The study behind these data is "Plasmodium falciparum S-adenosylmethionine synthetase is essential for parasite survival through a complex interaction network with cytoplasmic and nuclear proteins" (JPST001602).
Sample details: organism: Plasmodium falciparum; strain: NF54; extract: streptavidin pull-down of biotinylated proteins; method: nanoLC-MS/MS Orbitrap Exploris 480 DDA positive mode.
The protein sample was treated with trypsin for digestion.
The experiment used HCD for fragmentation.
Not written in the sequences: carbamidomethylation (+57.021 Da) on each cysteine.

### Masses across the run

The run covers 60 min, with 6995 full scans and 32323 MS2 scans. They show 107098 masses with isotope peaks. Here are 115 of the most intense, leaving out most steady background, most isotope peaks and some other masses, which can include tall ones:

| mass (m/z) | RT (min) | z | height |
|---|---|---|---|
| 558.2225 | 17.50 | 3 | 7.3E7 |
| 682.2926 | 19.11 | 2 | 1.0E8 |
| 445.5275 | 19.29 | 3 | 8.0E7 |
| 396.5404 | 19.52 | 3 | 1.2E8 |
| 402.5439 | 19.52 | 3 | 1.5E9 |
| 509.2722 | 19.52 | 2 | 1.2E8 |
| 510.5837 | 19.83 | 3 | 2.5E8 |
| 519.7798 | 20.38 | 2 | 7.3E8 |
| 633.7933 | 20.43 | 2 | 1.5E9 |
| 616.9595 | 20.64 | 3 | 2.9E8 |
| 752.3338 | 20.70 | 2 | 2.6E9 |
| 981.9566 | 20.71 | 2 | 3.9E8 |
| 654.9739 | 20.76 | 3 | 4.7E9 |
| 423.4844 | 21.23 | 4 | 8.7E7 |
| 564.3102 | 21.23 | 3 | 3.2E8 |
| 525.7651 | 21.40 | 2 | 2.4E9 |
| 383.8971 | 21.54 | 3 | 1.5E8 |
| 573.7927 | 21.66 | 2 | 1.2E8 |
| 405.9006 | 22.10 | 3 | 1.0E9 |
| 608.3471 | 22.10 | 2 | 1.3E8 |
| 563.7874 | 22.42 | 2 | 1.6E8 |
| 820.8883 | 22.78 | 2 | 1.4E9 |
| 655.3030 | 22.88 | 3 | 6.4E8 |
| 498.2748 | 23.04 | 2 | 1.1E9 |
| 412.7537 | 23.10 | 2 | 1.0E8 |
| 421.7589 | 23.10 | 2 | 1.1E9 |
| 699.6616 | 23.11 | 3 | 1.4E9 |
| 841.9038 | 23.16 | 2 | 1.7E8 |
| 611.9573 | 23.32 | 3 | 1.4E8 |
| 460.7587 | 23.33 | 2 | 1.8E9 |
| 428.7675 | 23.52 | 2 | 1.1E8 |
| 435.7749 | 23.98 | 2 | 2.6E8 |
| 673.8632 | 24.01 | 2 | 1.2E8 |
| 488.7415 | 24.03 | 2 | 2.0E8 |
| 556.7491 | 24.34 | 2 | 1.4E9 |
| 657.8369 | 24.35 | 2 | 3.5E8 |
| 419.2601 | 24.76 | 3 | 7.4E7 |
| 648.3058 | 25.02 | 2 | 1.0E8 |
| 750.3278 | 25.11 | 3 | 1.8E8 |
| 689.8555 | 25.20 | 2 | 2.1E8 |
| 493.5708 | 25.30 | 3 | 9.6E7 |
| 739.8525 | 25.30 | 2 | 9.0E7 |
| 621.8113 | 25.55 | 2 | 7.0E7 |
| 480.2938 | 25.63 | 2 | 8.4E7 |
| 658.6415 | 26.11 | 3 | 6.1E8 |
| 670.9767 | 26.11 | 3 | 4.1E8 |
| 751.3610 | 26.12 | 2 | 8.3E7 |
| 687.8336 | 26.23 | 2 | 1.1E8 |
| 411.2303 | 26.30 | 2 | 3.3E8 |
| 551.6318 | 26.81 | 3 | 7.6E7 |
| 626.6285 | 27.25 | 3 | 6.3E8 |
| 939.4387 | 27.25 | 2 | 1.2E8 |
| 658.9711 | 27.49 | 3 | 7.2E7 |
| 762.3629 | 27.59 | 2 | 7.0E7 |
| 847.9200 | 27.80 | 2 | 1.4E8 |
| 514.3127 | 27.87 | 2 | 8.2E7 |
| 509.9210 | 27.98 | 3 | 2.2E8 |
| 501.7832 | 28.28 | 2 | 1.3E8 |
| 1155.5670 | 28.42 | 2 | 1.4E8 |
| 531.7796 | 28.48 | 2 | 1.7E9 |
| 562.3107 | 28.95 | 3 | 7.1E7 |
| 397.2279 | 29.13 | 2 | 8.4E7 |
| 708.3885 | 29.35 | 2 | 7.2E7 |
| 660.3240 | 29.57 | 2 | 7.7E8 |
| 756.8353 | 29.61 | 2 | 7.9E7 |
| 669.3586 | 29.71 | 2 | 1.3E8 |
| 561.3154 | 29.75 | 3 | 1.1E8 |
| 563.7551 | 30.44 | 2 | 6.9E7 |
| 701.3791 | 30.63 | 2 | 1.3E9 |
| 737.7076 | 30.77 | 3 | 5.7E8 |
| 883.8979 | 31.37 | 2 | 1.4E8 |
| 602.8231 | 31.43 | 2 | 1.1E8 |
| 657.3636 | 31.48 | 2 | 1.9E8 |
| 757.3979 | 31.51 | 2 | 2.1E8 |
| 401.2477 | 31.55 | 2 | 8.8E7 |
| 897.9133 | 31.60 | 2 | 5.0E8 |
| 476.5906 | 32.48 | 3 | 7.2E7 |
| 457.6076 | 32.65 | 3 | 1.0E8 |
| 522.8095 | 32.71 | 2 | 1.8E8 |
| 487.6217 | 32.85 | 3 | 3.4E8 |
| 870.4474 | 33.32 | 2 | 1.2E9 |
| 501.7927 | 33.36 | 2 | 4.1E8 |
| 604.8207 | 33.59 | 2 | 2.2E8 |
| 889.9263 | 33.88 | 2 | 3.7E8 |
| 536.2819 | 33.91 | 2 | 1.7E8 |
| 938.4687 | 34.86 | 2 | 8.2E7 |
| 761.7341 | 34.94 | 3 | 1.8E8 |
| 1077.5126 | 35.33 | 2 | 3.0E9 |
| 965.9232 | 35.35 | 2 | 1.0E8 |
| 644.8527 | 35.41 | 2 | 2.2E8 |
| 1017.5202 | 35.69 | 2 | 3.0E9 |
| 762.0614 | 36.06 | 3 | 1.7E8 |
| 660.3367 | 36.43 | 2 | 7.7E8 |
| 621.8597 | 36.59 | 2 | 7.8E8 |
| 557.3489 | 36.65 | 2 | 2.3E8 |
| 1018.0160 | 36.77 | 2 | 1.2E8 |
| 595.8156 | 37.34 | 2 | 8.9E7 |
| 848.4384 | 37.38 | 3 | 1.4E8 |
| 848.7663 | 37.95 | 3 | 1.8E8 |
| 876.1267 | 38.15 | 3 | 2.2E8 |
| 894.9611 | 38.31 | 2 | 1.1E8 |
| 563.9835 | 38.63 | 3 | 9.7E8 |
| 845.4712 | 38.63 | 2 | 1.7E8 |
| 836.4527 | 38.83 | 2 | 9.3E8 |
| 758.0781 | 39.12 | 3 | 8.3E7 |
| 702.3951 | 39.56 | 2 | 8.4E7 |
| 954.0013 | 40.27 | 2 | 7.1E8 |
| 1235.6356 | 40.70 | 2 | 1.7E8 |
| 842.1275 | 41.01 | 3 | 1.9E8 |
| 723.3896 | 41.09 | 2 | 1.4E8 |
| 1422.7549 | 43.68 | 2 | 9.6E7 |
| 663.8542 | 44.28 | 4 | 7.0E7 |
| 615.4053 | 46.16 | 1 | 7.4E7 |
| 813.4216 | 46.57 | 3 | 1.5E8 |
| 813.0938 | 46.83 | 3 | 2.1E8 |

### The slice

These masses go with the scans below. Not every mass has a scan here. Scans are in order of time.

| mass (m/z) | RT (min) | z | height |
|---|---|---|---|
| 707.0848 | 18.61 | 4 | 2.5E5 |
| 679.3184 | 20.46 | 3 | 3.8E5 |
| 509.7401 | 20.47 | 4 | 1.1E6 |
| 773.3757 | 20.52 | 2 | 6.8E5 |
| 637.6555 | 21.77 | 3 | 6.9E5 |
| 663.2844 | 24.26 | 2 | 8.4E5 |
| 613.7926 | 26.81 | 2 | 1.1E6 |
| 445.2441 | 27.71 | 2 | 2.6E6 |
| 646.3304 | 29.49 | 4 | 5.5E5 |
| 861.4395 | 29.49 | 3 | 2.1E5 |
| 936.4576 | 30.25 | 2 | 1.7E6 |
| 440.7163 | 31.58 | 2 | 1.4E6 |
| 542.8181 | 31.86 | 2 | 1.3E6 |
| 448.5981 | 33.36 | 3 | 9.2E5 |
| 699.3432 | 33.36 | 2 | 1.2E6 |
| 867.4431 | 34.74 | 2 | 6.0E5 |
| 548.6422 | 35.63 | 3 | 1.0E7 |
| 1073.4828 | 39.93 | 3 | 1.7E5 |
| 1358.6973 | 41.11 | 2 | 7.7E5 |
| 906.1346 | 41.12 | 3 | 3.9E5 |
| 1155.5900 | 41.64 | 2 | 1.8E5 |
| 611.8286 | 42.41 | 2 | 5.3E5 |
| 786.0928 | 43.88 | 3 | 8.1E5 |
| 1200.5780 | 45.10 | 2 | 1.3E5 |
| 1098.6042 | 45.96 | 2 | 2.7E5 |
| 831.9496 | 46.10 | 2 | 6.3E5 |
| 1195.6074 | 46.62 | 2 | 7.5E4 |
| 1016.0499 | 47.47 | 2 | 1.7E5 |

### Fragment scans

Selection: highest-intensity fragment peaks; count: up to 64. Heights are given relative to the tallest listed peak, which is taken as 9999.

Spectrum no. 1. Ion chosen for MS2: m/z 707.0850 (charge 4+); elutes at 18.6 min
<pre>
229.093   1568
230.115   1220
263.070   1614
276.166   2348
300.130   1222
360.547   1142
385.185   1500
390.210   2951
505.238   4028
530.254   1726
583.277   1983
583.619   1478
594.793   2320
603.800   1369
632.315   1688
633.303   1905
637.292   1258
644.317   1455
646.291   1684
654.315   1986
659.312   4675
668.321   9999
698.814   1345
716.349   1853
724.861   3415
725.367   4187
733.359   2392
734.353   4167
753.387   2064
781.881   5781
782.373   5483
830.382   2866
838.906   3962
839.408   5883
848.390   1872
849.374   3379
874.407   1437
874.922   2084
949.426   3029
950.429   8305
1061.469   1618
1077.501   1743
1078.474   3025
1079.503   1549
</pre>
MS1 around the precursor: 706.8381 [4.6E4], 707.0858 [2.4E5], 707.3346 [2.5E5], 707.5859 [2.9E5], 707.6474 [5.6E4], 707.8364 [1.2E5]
Peptide matches:
1) STSHINLHNTTEINNAQTDTQN[Deamidated]NTR: 80%
2) STSHINLHNTTEINNAQTDTQNN[Deamidated]TR: 15%
The fragments leave the site open.
Peak identities (top candidate): 276.166 [y2], 390.210 [y3], 505.238 [y4], 633.303 [y5], 734.353 [y6], 849.374 [y7], 950.429 [y8], 1078.474 [y9], 753.387 [b7], 603.800 [b11++], 668.321 [b12++], 724.861 [b13++], 781.881 [b14++], 838.906 [b15++], 874.407 [b16++], 583.277 [b16+++], 1061.469 [y9-NH3], 594.793 [b11-H2O++], 659.312 [b12-H2O++], 716.349 [b13-NH3++], 830.382 [b15-NH3++], 229.093 [int NN], 230.115 [int QT], 300.130 [int NNA], 725.367 [b13++ iso1], 839.408 [b15++ iso1]

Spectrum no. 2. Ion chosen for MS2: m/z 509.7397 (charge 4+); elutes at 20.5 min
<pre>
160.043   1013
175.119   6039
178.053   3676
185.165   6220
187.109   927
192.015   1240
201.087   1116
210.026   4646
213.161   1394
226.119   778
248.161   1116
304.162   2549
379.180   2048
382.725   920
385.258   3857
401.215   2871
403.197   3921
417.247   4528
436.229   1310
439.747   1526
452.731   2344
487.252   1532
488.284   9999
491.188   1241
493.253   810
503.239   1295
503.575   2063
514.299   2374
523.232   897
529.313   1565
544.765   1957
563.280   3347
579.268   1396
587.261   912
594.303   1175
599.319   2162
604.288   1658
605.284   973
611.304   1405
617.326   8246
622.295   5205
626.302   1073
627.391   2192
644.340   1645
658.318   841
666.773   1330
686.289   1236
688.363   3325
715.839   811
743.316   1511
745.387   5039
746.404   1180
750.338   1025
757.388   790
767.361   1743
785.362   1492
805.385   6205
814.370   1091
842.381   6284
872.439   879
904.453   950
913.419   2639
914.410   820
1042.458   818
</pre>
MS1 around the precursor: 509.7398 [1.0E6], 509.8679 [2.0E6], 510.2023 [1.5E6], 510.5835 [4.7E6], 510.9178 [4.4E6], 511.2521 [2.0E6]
Peptide matches:
1) ENQHIYYDTDLDKPER: 99%
Peak identities: 175.119 [y1], 304.162 [y2], 401.215 [y3], 529.313 [y4], 644.340 [y5], 872.439 [y7], 487.252 [y8++], 544.765 [y9++], 626.302 [y10++], 622.295 [b5], 785.362 [b6], 604.288 [b5-H2O], 594.303 [a5], 493.253 [int NQHI]

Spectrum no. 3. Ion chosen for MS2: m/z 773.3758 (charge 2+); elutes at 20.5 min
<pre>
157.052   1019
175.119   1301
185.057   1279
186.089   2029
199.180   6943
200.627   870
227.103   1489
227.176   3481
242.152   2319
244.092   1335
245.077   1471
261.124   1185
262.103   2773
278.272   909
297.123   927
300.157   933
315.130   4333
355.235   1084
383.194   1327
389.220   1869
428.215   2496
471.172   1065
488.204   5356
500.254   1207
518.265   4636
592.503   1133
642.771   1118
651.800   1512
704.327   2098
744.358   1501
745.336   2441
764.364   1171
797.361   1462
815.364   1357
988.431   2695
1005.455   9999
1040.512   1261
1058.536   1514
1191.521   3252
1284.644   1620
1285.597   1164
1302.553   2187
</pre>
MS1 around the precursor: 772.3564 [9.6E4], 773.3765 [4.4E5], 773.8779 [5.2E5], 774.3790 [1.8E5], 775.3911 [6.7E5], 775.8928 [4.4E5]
Peptide matches:
1) ILQGEPYKEPENE: 99%
Peak identities: 262.103 [y2], 488.204 [y4], 745.336 [y6], 1005.455 [y8], 1191.521 [y10], 227.176 [b2], 355.235 [b3], 1284.644 [b11], 244.092 [y2-H2O], 245.077 [y2-NH3], 471.172 [y4-NH3], 988.431 [y8-NH3], 1302.553 [y11-NH3], 199.180 [a2], 764.364 [parent-H2O++], 186.089 [int QG], 227.103 [int EP], 242.152 [int LQ], 261.124 [int PY], 297.123 [int QGE-H2O], 315.130 [int QGE], 389.220 [int PYK], 428.215 [int LQGE], 518.265 [int EPYK], 744.358 [int PYKEPE]

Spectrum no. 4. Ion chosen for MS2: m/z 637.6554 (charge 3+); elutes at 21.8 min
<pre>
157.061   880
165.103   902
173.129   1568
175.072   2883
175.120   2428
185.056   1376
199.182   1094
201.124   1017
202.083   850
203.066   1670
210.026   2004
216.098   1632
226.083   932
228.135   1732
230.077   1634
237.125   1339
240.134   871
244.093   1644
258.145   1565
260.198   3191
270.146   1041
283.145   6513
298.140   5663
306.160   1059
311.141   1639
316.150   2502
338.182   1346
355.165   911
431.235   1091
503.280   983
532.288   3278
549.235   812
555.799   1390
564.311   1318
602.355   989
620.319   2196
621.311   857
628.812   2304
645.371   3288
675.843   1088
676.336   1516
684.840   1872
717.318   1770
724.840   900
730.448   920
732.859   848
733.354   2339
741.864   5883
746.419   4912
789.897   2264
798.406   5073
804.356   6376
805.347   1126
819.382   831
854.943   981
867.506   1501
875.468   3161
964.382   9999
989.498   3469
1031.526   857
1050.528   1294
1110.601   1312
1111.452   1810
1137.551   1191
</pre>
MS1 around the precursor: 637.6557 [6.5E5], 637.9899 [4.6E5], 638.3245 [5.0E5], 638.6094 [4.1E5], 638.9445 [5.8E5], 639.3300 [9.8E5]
Peptide matches:
1) DSLLNEENEHKVNELK: 99%
Peak identities: 260.198 [y2], 503.280 [y4], 602.355 [y5], 730.448 [y6], 867.506 [y7], 1110.601 [y9], 555.799 [y9++], 620.319 [y10++], 684.840 [y11++], 741.864 [y12++], 798.406 [y13++], 854.943 [y14++], 203.066 [b2], 316.150 [b3], 675.843 [y11-H2O++], 676.336 [y11-NH3++], 732.859 [y12-H2O++], 733.354 [y12-NH3++], 789.897 [y13-NH3++], 185.056 [b2-H2O], 298.140 [b3-H2O], 175.072 [a2]

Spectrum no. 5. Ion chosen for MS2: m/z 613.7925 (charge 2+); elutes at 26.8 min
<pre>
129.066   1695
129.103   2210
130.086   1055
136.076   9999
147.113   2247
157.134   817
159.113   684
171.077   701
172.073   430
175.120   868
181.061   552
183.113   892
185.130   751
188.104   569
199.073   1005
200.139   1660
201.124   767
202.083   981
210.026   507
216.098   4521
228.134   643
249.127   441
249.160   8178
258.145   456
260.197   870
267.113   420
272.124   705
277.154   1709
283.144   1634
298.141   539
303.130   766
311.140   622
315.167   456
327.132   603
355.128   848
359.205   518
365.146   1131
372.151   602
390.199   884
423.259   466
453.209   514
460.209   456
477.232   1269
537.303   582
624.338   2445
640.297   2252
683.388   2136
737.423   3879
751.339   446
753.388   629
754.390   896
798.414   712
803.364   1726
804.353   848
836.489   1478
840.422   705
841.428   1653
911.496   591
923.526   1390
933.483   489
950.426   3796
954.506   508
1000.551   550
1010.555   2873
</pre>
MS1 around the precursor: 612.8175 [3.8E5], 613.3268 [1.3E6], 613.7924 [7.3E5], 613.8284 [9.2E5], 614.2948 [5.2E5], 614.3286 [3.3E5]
Peptide matches:
1) YIFYYSNEK: 99%
Peak identities: 147.113 [y1], 390.199 [y3], 477.232 [y4], 640.297 [y5], 803.364 [y6], 950.426 [y7], 277.154 [b2], 129.103 [y1-H2O], 130.086 [y1-NH3], 258.145 [y2-H2O], 460.209 [y4-NH3], 249.160 [a2], 365.146 [int YSN], 136.076 [Imm-Y]
Another precursor seems to contribute: TNSSVISNYIK [z=2] - 216.098 [b2], 260.197 [y2], 303.130 [b3], 423.259 [y3], 537.303 [y4], 624.338 [y5], 737.423 [y6], 836.489 [y7], 923.526 [y8], 1010.555 [y9]

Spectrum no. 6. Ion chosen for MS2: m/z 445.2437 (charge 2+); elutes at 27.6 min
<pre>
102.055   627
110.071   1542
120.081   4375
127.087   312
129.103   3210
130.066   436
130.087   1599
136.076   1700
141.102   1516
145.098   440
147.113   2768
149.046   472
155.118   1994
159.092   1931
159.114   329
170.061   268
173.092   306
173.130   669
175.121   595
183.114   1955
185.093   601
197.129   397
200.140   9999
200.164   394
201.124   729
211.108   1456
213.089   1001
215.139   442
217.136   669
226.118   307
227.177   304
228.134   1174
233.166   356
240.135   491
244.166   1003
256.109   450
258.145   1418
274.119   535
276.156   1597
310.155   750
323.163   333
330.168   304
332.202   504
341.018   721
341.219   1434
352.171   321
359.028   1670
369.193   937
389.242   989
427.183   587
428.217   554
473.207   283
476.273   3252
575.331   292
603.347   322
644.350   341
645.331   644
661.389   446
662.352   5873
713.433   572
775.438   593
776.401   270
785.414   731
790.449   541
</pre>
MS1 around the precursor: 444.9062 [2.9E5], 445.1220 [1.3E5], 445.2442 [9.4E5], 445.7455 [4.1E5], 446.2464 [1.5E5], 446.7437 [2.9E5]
Peptide matches:
1) NIWSLEK: 99%
Peak identities: 147.113 [y1], 276.156 [y2], 389.242 [y3], 476.273 [y4], 662.352 [y5], 775.438 [y6], 228.134 [b2], 129.103 [y1-H2O], 130.087 [y1-NH3], 258.145 [y2-H2O], 645.331 [y5-NH3], 323.163 [y5-NH3++], 211.108 [b2-NH3], 200.140 [a2], 173.130 [int SL-CO], 183.114 [int SL-H2O], 201.124 [int SL], 256.109 [int WS-H2O], 274.119 [int WS], 330.168 [int SLE], 102.055 [Imm-E], 159.092 [Imm-W]

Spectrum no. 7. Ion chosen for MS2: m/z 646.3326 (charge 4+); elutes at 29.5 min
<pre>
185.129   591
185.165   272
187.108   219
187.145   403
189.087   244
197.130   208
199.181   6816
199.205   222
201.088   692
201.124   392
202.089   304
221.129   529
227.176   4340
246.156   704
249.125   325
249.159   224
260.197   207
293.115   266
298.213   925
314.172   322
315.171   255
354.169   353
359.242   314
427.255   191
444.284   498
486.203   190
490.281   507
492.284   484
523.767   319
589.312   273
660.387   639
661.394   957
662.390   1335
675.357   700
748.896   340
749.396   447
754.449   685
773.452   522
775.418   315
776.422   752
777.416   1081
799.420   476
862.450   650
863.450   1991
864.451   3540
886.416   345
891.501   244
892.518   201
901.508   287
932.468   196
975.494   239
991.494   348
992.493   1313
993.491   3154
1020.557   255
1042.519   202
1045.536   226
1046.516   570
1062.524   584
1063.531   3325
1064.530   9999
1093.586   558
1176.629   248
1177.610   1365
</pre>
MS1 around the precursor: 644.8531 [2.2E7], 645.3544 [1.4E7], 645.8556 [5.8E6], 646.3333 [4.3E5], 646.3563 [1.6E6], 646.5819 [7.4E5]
Peptide matches:
1) GNSIKPECVTFTEVEHPNVPSLK: 90%
Peak identities: 260.197 [y2], 444.284 [y4], 754.449 [y7], 891.501 [y8], 1020.557 [y9], 675.357 [y12++], 748.896 [y13++], 799.420 [y14++], 993.491 [y17++], 775.418 [y20+++], 886.416 [b8], 427.255 [y4-NH3], 749.396 [y13++ iso1]
Another precursor seems to contribute: ILAESDGIMIAR [z=2] - 227.176 [b2], 246.156 [y2], 298.213 [b3], 359.242 [y3], 490.281 [y4], 660.387 [y6], 862.450 [y8], 991.494 [y9], 1062.524 [y10]

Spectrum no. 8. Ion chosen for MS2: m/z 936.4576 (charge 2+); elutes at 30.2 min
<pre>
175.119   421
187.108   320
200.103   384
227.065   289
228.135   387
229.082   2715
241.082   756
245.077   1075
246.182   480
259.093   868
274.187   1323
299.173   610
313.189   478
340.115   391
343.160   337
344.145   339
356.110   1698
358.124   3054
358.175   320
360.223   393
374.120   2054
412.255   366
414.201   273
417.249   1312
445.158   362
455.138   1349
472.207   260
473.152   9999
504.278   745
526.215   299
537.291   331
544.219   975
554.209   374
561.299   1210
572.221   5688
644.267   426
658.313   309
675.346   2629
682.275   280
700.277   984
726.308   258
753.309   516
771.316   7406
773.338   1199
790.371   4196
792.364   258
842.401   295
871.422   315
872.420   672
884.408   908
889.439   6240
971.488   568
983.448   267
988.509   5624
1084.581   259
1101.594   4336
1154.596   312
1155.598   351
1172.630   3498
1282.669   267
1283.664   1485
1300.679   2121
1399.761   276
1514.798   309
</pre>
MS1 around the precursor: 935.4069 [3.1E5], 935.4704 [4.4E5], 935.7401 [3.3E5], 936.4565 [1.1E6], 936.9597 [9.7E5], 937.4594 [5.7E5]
Peptide matches:
1) [Acetyl]-GEEDVQALVVDNGSGNVK: 99%
Peak identities: 246.182 [y2], 360.223 [y3], 417.249 [y4], 504.278 [y5], 561.299 [y6], 675.346 [y7], 790.371 [y8], 889.439 [y9], 988.509 [y10], 1101.594 [y11], 1172.630 [y12], 1300.679 [y13], 1399.761 [y14], 1514.798 [y15], 229.082 [b2], 358.124 [b3], 473.152 [b4], 572.221 [b5], 700.277 [b6], 771.316 [b7], 884.408 [b8], 658.313 [y7-NH3], 773.338 [y8-NH3], 871.422 [y9-H2O], 872.420 [y9-NH3], 971.488 [y10-NH3], 1084.581 [y11-NH3], 1155.598 [y12-NH3], 1282.669 [y13-H2O], 1283.664 [y13-NH3], 340.115 [b3-H2O], 455.138 [b4-H2O], 554.209 [b5-H2O], 682.275 [b6-H2O], 753.309 [b7-H2O], 445.158 [a4], 200.103 [int QA], 227.065 [int ED-H2O], 228.135 [int VQ], 241.082 [int EE-H2O], 245.077 [int ED], 259.093 [int EE], 299.173 [int VQA], 313.189 [int QAL], 343.160 [int DVQ], 344.145 [int EDV], 356.110 [int EED-H2O], 358.175 [int SGNV], 374.120 [int EED], 412.255 [int VQAL], 414.201 [int DVQA], 472.207 [int EDVQ]

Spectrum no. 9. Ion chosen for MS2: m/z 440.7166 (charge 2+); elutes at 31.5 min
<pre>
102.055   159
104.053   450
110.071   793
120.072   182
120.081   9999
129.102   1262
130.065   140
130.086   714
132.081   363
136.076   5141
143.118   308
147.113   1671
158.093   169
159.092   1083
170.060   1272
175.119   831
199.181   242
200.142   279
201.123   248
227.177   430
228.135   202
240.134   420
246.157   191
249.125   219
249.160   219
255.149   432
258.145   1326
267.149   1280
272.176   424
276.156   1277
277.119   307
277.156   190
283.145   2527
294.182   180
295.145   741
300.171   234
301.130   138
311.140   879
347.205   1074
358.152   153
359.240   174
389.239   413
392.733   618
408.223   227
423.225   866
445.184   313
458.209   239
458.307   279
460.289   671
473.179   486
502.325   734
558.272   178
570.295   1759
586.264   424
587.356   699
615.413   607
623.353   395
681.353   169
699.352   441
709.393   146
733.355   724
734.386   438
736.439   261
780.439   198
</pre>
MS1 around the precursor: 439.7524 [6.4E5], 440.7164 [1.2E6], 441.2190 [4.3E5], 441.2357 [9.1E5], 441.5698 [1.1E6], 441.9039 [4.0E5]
Peptide matches: unassigned

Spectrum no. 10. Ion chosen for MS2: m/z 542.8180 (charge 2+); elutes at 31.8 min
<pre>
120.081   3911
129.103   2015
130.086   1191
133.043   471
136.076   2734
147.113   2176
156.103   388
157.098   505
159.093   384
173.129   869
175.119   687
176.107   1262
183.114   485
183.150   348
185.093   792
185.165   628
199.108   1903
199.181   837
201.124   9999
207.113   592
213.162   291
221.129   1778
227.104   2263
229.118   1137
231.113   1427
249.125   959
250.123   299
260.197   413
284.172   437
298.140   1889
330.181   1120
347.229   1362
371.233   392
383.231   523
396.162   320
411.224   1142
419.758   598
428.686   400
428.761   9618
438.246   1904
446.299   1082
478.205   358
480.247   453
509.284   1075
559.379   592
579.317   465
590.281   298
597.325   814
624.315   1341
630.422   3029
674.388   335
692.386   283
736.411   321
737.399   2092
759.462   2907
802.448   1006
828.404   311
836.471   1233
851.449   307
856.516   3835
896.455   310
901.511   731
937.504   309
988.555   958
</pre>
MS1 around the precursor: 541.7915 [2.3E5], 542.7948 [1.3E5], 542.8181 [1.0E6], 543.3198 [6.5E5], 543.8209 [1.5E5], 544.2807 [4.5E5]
Peptide matches:
1) DIPEAIVSIK: 99%
Peak identities: 147.113 [y1], 260.197 [y2], 347.229 [y3], 446.299 [y4], 559.379 [y5], 630.422 [y6], 759.462 [y7], 856.516 [y8], 428.761 [y8++], 229.118 [b2], 129.103 [y1-H2O], 130.086 [y1-NH3], 371.233 [y7-H2O++], 419.758 [y8-H2O++], 201.124 [a2], 185.165 [int IV-CO], 199.108 [int PE-CO], 213.162 [int IV], 227.104 [int PE], 298.140 [int PEA], 411.224 [int IPEA], 597.325 [int PEAIVS]

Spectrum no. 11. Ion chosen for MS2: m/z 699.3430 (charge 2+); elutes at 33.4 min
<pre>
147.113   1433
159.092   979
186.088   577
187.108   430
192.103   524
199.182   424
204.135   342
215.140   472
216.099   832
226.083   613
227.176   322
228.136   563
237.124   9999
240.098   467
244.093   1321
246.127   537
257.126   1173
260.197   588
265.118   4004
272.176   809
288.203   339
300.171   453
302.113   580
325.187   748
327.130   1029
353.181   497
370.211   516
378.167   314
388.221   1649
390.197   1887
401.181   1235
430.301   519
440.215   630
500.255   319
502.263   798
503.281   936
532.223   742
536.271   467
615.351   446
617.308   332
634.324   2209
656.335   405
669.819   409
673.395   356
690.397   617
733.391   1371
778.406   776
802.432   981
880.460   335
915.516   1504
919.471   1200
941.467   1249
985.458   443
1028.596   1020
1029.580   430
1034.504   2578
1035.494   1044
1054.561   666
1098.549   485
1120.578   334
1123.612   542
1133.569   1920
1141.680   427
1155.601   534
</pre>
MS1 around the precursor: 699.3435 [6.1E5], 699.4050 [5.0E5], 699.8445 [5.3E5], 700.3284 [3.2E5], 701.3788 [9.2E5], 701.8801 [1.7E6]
Peptide matches:
1) TYVDWVMINEK: 99%
Peak identities: 147.113 [y1], 390.197 [y3], 503.281 [y4], 634.324 [y5], 733.391 [y6], 919.471 [y7], 1034.504 [y8], 1133.569 [y9], 265.118 [b2], 237.124 [a2], 216.099 [int NE-CO], 226.083 [int NE-H2O], 228.136 [int IN], 244.093 [int NE], 302.113 [int DW], 378.167 [int YVD], 401.181 [int VDW], 532.223 [int DWVM], 159.092 [Imm-W]

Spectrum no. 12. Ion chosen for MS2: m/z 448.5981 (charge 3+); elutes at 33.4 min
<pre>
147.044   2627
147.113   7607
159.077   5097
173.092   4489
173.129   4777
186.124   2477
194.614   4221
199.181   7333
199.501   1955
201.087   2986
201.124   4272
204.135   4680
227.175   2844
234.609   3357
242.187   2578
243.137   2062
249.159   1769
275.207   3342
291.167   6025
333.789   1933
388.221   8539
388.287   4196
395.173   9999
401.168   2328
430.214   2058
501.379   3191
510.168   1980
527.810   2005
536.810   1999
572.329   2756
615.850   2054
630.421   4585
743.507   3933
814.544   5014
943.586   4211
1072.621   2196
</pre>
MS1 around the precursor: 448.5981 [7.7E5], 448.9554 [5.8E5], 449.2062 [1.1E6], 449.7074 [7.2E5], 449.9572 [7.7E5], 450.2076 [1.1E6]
Peptide matches:
1) LSAEEALEILKK: 99%
Peak identities: 147.113 [y1], 275.207 [y2], 388.287 [y3], 501.379 [y4], 630.421 [y5], 743.507 [y6], 814.544 [y7], 943.586 [y8], 1072.621 [y9], 536.810 [y9++], 572.329 [y10++], 615.850 [y11++], 201.124 [b2], 527.810 [y9-H2O++], 173.129 [a2], 159.077 [int SA], 173.092 [int AE-CO], 199.181 [int IL-CO], 201.087 [int AE], 227.175 [int IL], 242.187 [int LK], 243.137 [int LE], 401.168 [int AEEA]

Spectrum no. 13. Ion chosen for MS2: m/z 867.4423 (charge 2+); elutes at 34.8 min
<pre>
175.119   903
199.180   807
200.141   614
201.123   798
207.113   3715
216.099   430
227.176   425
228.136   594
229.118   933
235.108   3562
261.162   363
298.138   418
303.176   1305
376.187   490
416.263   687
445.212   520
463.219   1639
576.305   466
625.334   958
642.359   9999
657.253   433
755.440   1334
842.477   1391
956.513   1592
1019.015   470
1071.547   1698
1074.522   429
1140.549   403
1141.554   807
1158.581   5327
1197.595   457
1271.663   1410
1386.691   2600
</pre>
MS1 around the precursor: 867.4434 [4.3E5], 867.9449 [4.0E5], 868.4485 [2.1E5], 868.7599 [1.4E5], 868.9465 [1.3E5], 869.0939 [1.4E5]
Peptide matches:
1) SFIDLSDNSIPEIQR: 99%
Peak identities: 175.119 [y1], 303.176 [y2], 416.263 [y3], 642.359 [y5], 755.440 [y6], 842.477 [y7], 956.513 [y8], 1071.547 [y9], 1158.581 [y10], 1271.663 [y11], 1386.691 [y12], 235.108 [b2], 463.219 [b4], 576.305 [b5], 625.334 [y5-NH3], 1141.554 [y10-NH3], 445.212 [b4-H2O], 1074.522 [b10-H2O], 207.113 [a2], 201.123 [int LS], 229.118 [int ID], 261.162 [int FI], 376.187 [int FID]

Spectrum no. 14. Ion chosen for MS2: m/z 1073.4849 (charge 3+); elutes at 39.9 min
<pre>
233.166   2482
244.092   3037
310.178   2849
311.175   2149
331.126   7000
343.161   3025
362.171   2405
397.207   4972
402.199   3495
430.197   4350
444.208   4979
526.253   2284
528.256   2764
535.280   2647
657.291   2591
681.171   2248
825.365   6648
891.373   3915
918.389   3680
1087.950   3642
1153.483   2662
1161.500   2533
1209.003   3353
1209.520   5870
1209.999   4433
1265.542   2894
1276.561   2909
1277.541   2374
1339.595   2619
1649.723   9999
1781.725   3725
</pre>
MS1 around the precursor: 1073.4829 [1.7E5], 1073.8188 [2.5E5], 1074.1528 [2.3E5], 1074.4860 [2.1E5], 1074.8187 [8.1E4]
Peptide matches:
1) ISQDVFIIEYDDMPFEDKDNFEMSYK: 90%
Peak identities: 310.178 [y2], 397.207 [y3], 528.256 [y4], 657.291 [y5], 918.389 [y7], 1276.561 [y10], 1649.723 [y13], 825.365 [y13++], 444.208 [b4], 311.175 [b3-H2O], 526.253 [b5-NH3], 244.092 [int QD], 331.126 [int SQD], 343.161 [int QDV], 362.171 [int DVF], 430.197 [int SQDV]

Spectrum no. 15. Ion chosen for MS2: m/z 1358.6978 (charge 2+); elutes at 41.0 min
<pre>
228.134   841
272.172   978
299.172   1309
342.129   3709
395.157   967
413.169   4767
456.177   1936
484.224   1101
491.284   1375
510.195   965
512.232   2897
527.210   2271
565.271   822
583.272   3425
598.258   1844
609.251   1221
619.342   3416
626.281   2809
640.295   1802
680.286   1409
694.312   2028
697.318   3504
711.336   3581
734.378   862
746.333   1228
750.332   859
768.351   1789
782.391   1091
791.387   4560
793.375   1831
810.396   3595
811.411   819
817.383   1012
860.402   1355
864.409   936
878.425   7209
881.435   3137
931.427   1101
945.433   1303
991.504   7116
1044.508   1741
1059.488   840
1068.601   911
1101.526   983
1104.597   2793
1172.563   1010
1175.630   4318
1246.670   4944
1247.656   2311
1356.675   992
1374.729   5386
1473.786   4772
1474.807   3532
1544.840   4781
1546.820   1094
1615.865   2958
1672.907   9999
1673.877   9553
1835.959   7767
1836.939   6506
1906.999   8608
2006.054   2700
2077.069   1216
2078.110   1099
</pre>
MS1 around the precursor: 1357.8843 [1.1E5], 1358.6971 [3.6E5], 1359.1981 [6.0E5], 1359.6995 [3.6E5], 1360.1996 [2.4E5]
Peptide matches:
1) AINPDEAVAYGAAVQAAILSGDQSSAVK: 99%
Peak identities: 491.284 [y5], 619.342 [y6], 734.378 [y7], 791.387 [y8], 878.425 [y9], 991.504 [y10], 1104.597 [y11], 1175.630 [y12], 1246.670 [y13], 1374.729 [y14], 1473.786 [y15], 1544.840 [y16], 1615.865 [y17], 1672.907 [y18], 1835.959 [y19], 1906.999 [y20], 2006.054 [y21], 2077.069 [y22], 299.172 [b3], 640.295 [b6], 711.336 [b7], 810.396 [b8], 881.435 [b9], 1044.508 [b10], 1101.526 [b11], 1172.563 [b12], 860.402 [y9-H2O], 694.312 [b7-NH3], 793.375 [b8-NH3], 864.409 [b9-NH3], 228.134 [int IN], 342.129 [int PDE], 413.169 [int PDEA], 456.177 [int NPDE], 583.272 [int PDEAVA]

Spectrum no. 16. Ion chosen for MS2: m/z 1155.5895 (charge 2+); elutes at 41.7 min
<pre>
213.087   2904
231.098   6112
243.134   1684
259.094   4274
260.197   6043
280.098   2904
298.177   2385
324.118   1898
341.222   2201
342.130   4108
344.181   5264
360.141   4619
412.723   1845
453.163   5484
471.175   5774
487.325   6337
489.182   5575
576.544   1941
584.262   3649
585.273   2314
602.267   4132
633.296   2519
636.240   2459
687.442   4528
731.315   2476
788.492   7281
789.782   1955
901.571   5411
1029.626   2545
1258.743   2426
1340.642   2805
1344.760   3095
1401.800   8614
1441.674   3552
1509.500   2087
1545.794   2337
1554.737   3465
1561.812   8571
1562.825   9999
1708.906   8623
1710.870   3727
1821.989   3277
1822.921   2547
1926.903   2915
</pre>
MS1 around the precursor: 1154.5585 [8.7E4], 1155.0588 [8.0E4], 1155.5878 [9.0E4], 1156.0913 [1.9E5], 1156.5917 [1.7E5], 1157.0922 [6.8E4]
Peptide matches:
1) EETELFCGSDLQITSINILK: 99%
Peak identities: 260.197 [y2], 487.325 [y4], 687.442 [y6], 788.492 [y7], 901.571 [y8], 1029.626 [y9], 1344.760 [y12], 1401.800 [y13], 1561.812 [y14], 1708.906 [y15], 1821.989 [y16], 259.094 [b2], 360.141 [b3], 489.182 [b4], 602.267 [b5], 342.130 [b3-H2O], 471.175 [b4-H2O], 584.262 [b5-H2O], 731.315 [b6-H2O], 231.098 [a2], 243.134 [int EL], 341.222 [int INI], 344.181 [int TEL], 1562.825 [y14 iso1]

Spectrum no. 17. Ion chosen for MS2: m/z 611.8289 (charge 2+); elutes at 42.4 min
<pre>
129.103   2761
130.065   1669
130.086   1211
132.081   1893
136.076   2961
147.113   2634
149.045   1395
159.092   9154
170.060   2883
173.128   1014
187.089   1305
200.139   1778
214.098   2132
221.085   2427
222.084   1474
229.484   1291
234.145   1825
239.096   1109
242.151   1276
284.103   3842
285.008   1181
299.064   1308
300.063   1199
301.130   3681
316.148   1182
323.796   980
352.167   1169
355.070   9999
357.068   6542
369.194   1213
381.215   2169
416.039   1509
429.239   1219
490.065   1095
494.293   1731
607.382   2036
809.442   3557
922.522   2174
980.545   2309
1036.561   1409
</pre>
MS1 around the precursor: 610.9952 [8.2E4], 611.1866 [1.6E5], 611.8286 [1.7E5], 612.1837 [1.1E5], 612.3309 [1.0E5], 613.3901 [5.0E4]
Peptide matches:
1) WNISDILFSK: 99%
Peak identities: 147.113 [y1], 234.145 [y2], 381.215 [y3], 494.293 [y4], 607.382 [y5], 809.442 [y7], 922.522 [y8], 1036.561 [y9], 301.130 [b2], 129.103 [y1-H2O], 130.086 [y1-NH3], 284.103 [b2-NH3], 159.092 [Imm-W]

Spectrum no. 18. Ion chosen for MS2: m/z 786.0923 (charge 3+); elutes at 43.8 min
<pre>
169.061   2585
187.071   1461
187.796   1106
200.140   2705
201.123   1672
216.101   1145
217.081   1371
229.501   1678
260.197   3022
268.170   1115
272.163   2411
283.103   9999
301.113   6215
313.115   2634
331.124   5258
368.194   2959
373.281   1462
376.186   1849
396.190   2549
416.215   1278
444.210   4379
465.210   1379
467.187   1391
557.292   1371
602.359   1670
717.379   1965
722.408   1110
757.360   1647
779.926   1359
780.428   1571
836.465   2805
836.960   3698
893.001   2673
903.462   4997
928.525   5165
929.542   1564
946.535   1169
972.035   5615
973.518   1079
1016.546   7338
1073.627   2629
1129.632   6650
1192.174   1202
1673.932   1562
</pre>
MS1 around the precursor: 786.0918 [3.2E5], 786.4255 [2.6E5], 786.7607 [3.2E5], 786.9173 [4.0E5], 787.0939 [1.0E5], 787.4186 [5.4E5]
Peptide matches:
1) EGNLSAIIDQEIKQDTLDILK: 99%
Peak identities: 260.197 [y2], 373.281 [y3], 1073.627 [y9], 722.408 [y12++], 779.926 [y13++], 836.465 [y14++], 893.001 [y15++], 928.525 [y16++], 972.035 [y17++], 187.071 [b2], 301.113 [b3], 169.061 [b2-H2O], 283.103 [b3-H2O], 396.190 [b4-H2O], 780.428 [parent-NH3+++], 201.123 [int LS], 217.081 [int DT], 272.163 [int LSA], 836.960 [y14++ iso1]

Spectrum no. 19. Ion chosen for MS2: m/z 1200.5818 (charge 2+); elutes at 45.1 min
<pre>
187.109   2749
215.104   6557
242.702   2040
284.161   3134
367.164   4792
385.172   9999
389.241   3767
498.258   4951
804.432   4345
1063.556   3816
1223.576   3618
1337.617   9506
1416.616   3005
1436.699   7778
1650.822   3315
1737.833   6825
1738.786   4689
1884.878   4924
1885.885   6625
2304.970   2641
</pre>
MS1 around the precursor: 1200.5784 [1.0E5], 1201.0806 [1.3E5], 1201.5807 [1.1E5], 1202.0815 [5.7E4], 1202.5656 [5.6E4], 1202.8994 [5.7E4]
Peptide matches:
1) DVSTLFSDVVNCMQTSNIELK: 90%
Peak identities: 389.241 [y3], 804.432 [y7], 1063.556 [y9], 1223.576 [y10], 1436.699 [y12], 1650.822 [y14], 1737.833 [y15], 1884.878 [y16], 215.104 [b2], 1337.617 [b12], 385.172 [b4-H2O], 498.258 [b5-H2O], 187.109 [a2], 1885.885 [y16 iso1]

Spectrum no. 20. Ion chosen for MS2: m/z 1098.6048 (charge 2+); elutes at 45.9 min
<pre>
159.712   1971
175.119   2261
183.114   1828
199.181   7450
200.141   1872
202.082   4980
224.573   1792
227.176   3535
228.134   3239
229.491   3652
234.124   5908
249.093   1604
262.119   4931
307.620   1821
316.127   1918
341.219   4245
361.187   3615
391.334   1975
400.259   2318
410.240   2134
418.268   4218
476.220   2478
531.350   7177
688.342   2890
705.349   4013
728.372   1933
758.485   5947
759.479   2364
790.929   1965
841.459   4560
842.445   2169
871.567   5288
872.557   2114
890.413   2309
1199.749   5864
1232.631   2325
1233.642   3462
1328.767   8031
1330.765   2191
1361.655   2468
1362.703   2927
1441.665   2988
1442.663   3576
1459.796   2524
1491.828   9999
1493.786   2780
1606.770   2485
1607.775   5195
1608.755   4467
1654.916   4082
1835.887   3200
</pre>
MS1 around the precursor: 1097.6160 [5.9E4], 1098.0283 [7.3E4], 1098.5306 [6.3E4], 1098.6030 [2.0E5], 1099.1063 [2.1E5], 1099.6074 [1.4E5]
Peptide matches:
1) LLNSNYYETNIINILGTIK: 99%
Peak identities: 418.268 [y4], 531.350 [y5], 758.485 [y7], 871.567 [y8], 1199.749 [y11], 1328.767 [y12], 1491.828 [y13], 1654.916 [y14], 227.176 [b2], 341.219 [b3], 705.349 [b6], 400.259 [y4-H2O], 410.240 [b4-H2O], 688.342 [b6-NH3], 199.181 [a2], 200.141 [int LN-CO], 202.082 [int NS], 228.134 [int LN], 316.127 [int NSN]
Another precursor seems to contribute: NFVDINMEYLDLYNYIR [z=2] - 175.119 [y1], 262.119 [b2], 361.187 [b3], 728.372 [y5], 841.459 [y6], 1232.631 [y9], 1606.770 [y12]

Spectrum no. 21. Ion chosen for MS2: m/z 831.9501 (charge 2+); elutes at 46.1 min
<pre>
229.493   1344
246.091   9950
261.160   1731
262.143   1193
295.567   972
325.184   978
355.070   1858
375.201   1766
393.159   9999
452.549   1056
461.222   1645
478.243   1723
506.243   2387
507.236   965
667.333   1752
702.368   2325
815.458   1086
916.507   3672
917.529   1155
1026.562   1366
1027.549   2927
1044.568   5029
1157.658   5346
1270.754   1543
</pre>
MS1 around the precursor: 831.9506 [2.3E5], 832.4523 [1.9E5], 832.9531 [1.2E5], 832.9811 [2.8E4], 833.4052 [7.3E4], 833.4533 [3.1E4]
Peptide matches:
1) MNFLIQTINNLVDK: 99%
Peak identities: 262.143 [y2], 702.368 [y6], 815.458 [y7], 916.507 [y8], 1044.568 [y9], 1157.658 [y10], 1270.754 [y11], 246.091 [b2], 393.159 [b3], 506.243 [b4], 1026.562 [y9-H2O], 1027.549 [y9-NH3], 261.160 [int FL], 375.201 [int NFL]

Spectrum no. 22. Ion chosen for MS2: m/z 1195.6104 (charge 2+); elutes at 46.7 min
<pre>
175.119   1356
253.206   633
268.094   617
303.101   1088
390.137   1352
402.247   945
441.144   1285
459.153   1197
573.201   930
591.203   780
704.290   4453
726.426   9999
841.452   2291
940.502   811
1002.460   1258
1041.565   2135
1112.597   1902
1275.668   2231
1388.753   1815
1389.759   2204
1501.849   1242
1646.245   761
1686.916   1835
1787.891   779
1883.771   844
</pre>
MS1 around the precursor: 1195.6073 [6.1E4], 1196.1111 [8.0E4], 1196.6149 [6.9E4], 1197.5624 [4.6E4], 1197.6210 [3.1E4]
Peptide matches:
1) [Acetyl]-MESSNIGQILYATVDPNINIR: 99%
Peak identities: 175.119 [y1], 402.247 [y3], 726.426 [y6], 841.452 [y7], 1041.565 [y9], 1112.597 [y10], 1275.668 [y11], 1388.753 [y12], 1501.849 [y13], 1686.916 [y15], 303.101 [b2], 390.137 [b3], 591.203 [b5], 704.290 [b6], 1002.460 [b9], 459.153 [b4-H2O], 573.201 [b5-H2O], 1389.759 [y12 iso1]

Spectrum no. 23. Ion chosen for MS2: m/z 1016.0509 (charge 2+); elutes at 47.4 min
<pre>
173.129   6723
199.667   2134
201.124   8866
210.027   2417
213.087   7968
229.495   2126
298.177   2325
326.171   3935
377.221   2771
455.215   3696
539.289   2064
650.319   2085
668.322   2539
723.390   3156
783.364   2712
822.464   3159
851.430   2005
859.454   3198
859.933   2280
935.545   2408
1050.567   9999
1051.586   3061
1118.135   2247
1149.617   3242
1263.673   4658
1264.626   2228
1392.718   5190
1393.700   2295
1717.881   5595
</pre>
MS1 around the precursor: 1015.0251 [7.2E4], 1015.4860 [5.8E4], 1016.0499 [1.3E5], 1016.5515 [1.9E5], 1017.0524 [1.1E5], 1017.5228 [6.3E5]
Peptide matches:
1) SLLPDIENVDLVQAFMVK: 99%
Peak identities: 377.221 [y3], 723.390 [y6], 822.464 [y7], 935.545 [y8], 1050.567 [y9], 1149.617 [y10], 1263.673 [y11], 1392.718 [y12], 1717.881 [y15], 859.454 [y15++], 201.124 [b2], 173.129 [a2], 213.087 [int PD], 326.171 [int LPD], 455.215 [int PDIE], 668.322 [int PDIENV]

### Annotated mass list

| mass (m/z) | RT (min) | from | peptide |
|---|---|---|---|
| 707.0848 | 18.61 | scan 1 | STSHINLHNTTEINNAQTDTQN[Deamidated]NTR (site uncertain) |
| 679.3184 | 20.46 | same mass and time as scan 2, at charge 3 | ENQHIYYDTDLDKPER |
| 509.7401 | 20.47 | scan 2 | ENQHIYYDTDLDKPER |
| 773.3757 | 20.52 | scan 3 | ILQGEPYKEPENE |
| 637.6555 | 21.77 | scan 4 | DSLLNEENEHKVNELK |
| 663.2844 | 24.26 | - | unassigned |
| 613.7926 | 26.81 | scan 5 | YIFYYSNEK |
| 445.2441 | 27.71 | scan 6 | NIWSLEK |
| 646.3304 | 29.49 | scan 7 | GNSIKPECVTFTEVEHPNVPSLK |
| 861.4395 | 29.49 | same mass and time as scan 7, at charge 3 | GNSIKPECVTFTEVEHPNVPSLK |
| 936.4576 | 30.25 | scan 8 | [Acetyl]-GEEDVQALVVDNGSGNVK |
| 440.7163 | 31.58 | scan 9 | unassigned |
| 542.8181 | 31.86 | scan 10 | DIPEAIVSIK |
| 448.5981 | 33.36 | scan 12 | LSAEEALEILKK |
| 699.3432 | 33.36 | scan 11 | TYVDWVMINEK |
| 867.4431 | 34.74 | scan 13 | SFIDLSDNSIPEIQR |
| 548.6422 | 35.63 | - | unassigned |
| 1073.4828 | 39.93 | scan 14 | ISQDVFIIEYDDMPFEDKDNFEMSYK |
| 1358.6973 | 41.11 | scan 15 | AINPDEAVAYGAAVQAAILSGDQSSAVK |
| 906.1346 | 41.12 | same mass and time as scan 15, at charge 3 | AINPDEAVAYGAAVQAAILSGDQSSAVK |
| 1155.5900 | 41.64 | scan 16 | EETELFCGSDLQITSINILK |
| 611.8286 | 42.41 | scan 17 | WNISDILFSK |
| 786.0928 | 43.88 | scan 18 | EGNLSAIIDQEIKQDTLDILK |
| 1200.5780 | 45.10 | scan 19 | DVSTLFSDVVNCMQTSNIELK |
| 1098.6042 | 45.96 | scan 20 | LLNSNYYETNIINILGTIK |
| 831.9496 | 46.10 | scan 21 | MNFLIQTINNLVDK |
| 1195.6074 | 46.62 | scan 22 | [Acetyl]-MESSNIGQILYATVDPNINIR |
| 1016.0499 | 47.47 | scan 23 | SLLPDIENVDLVQAFMVK |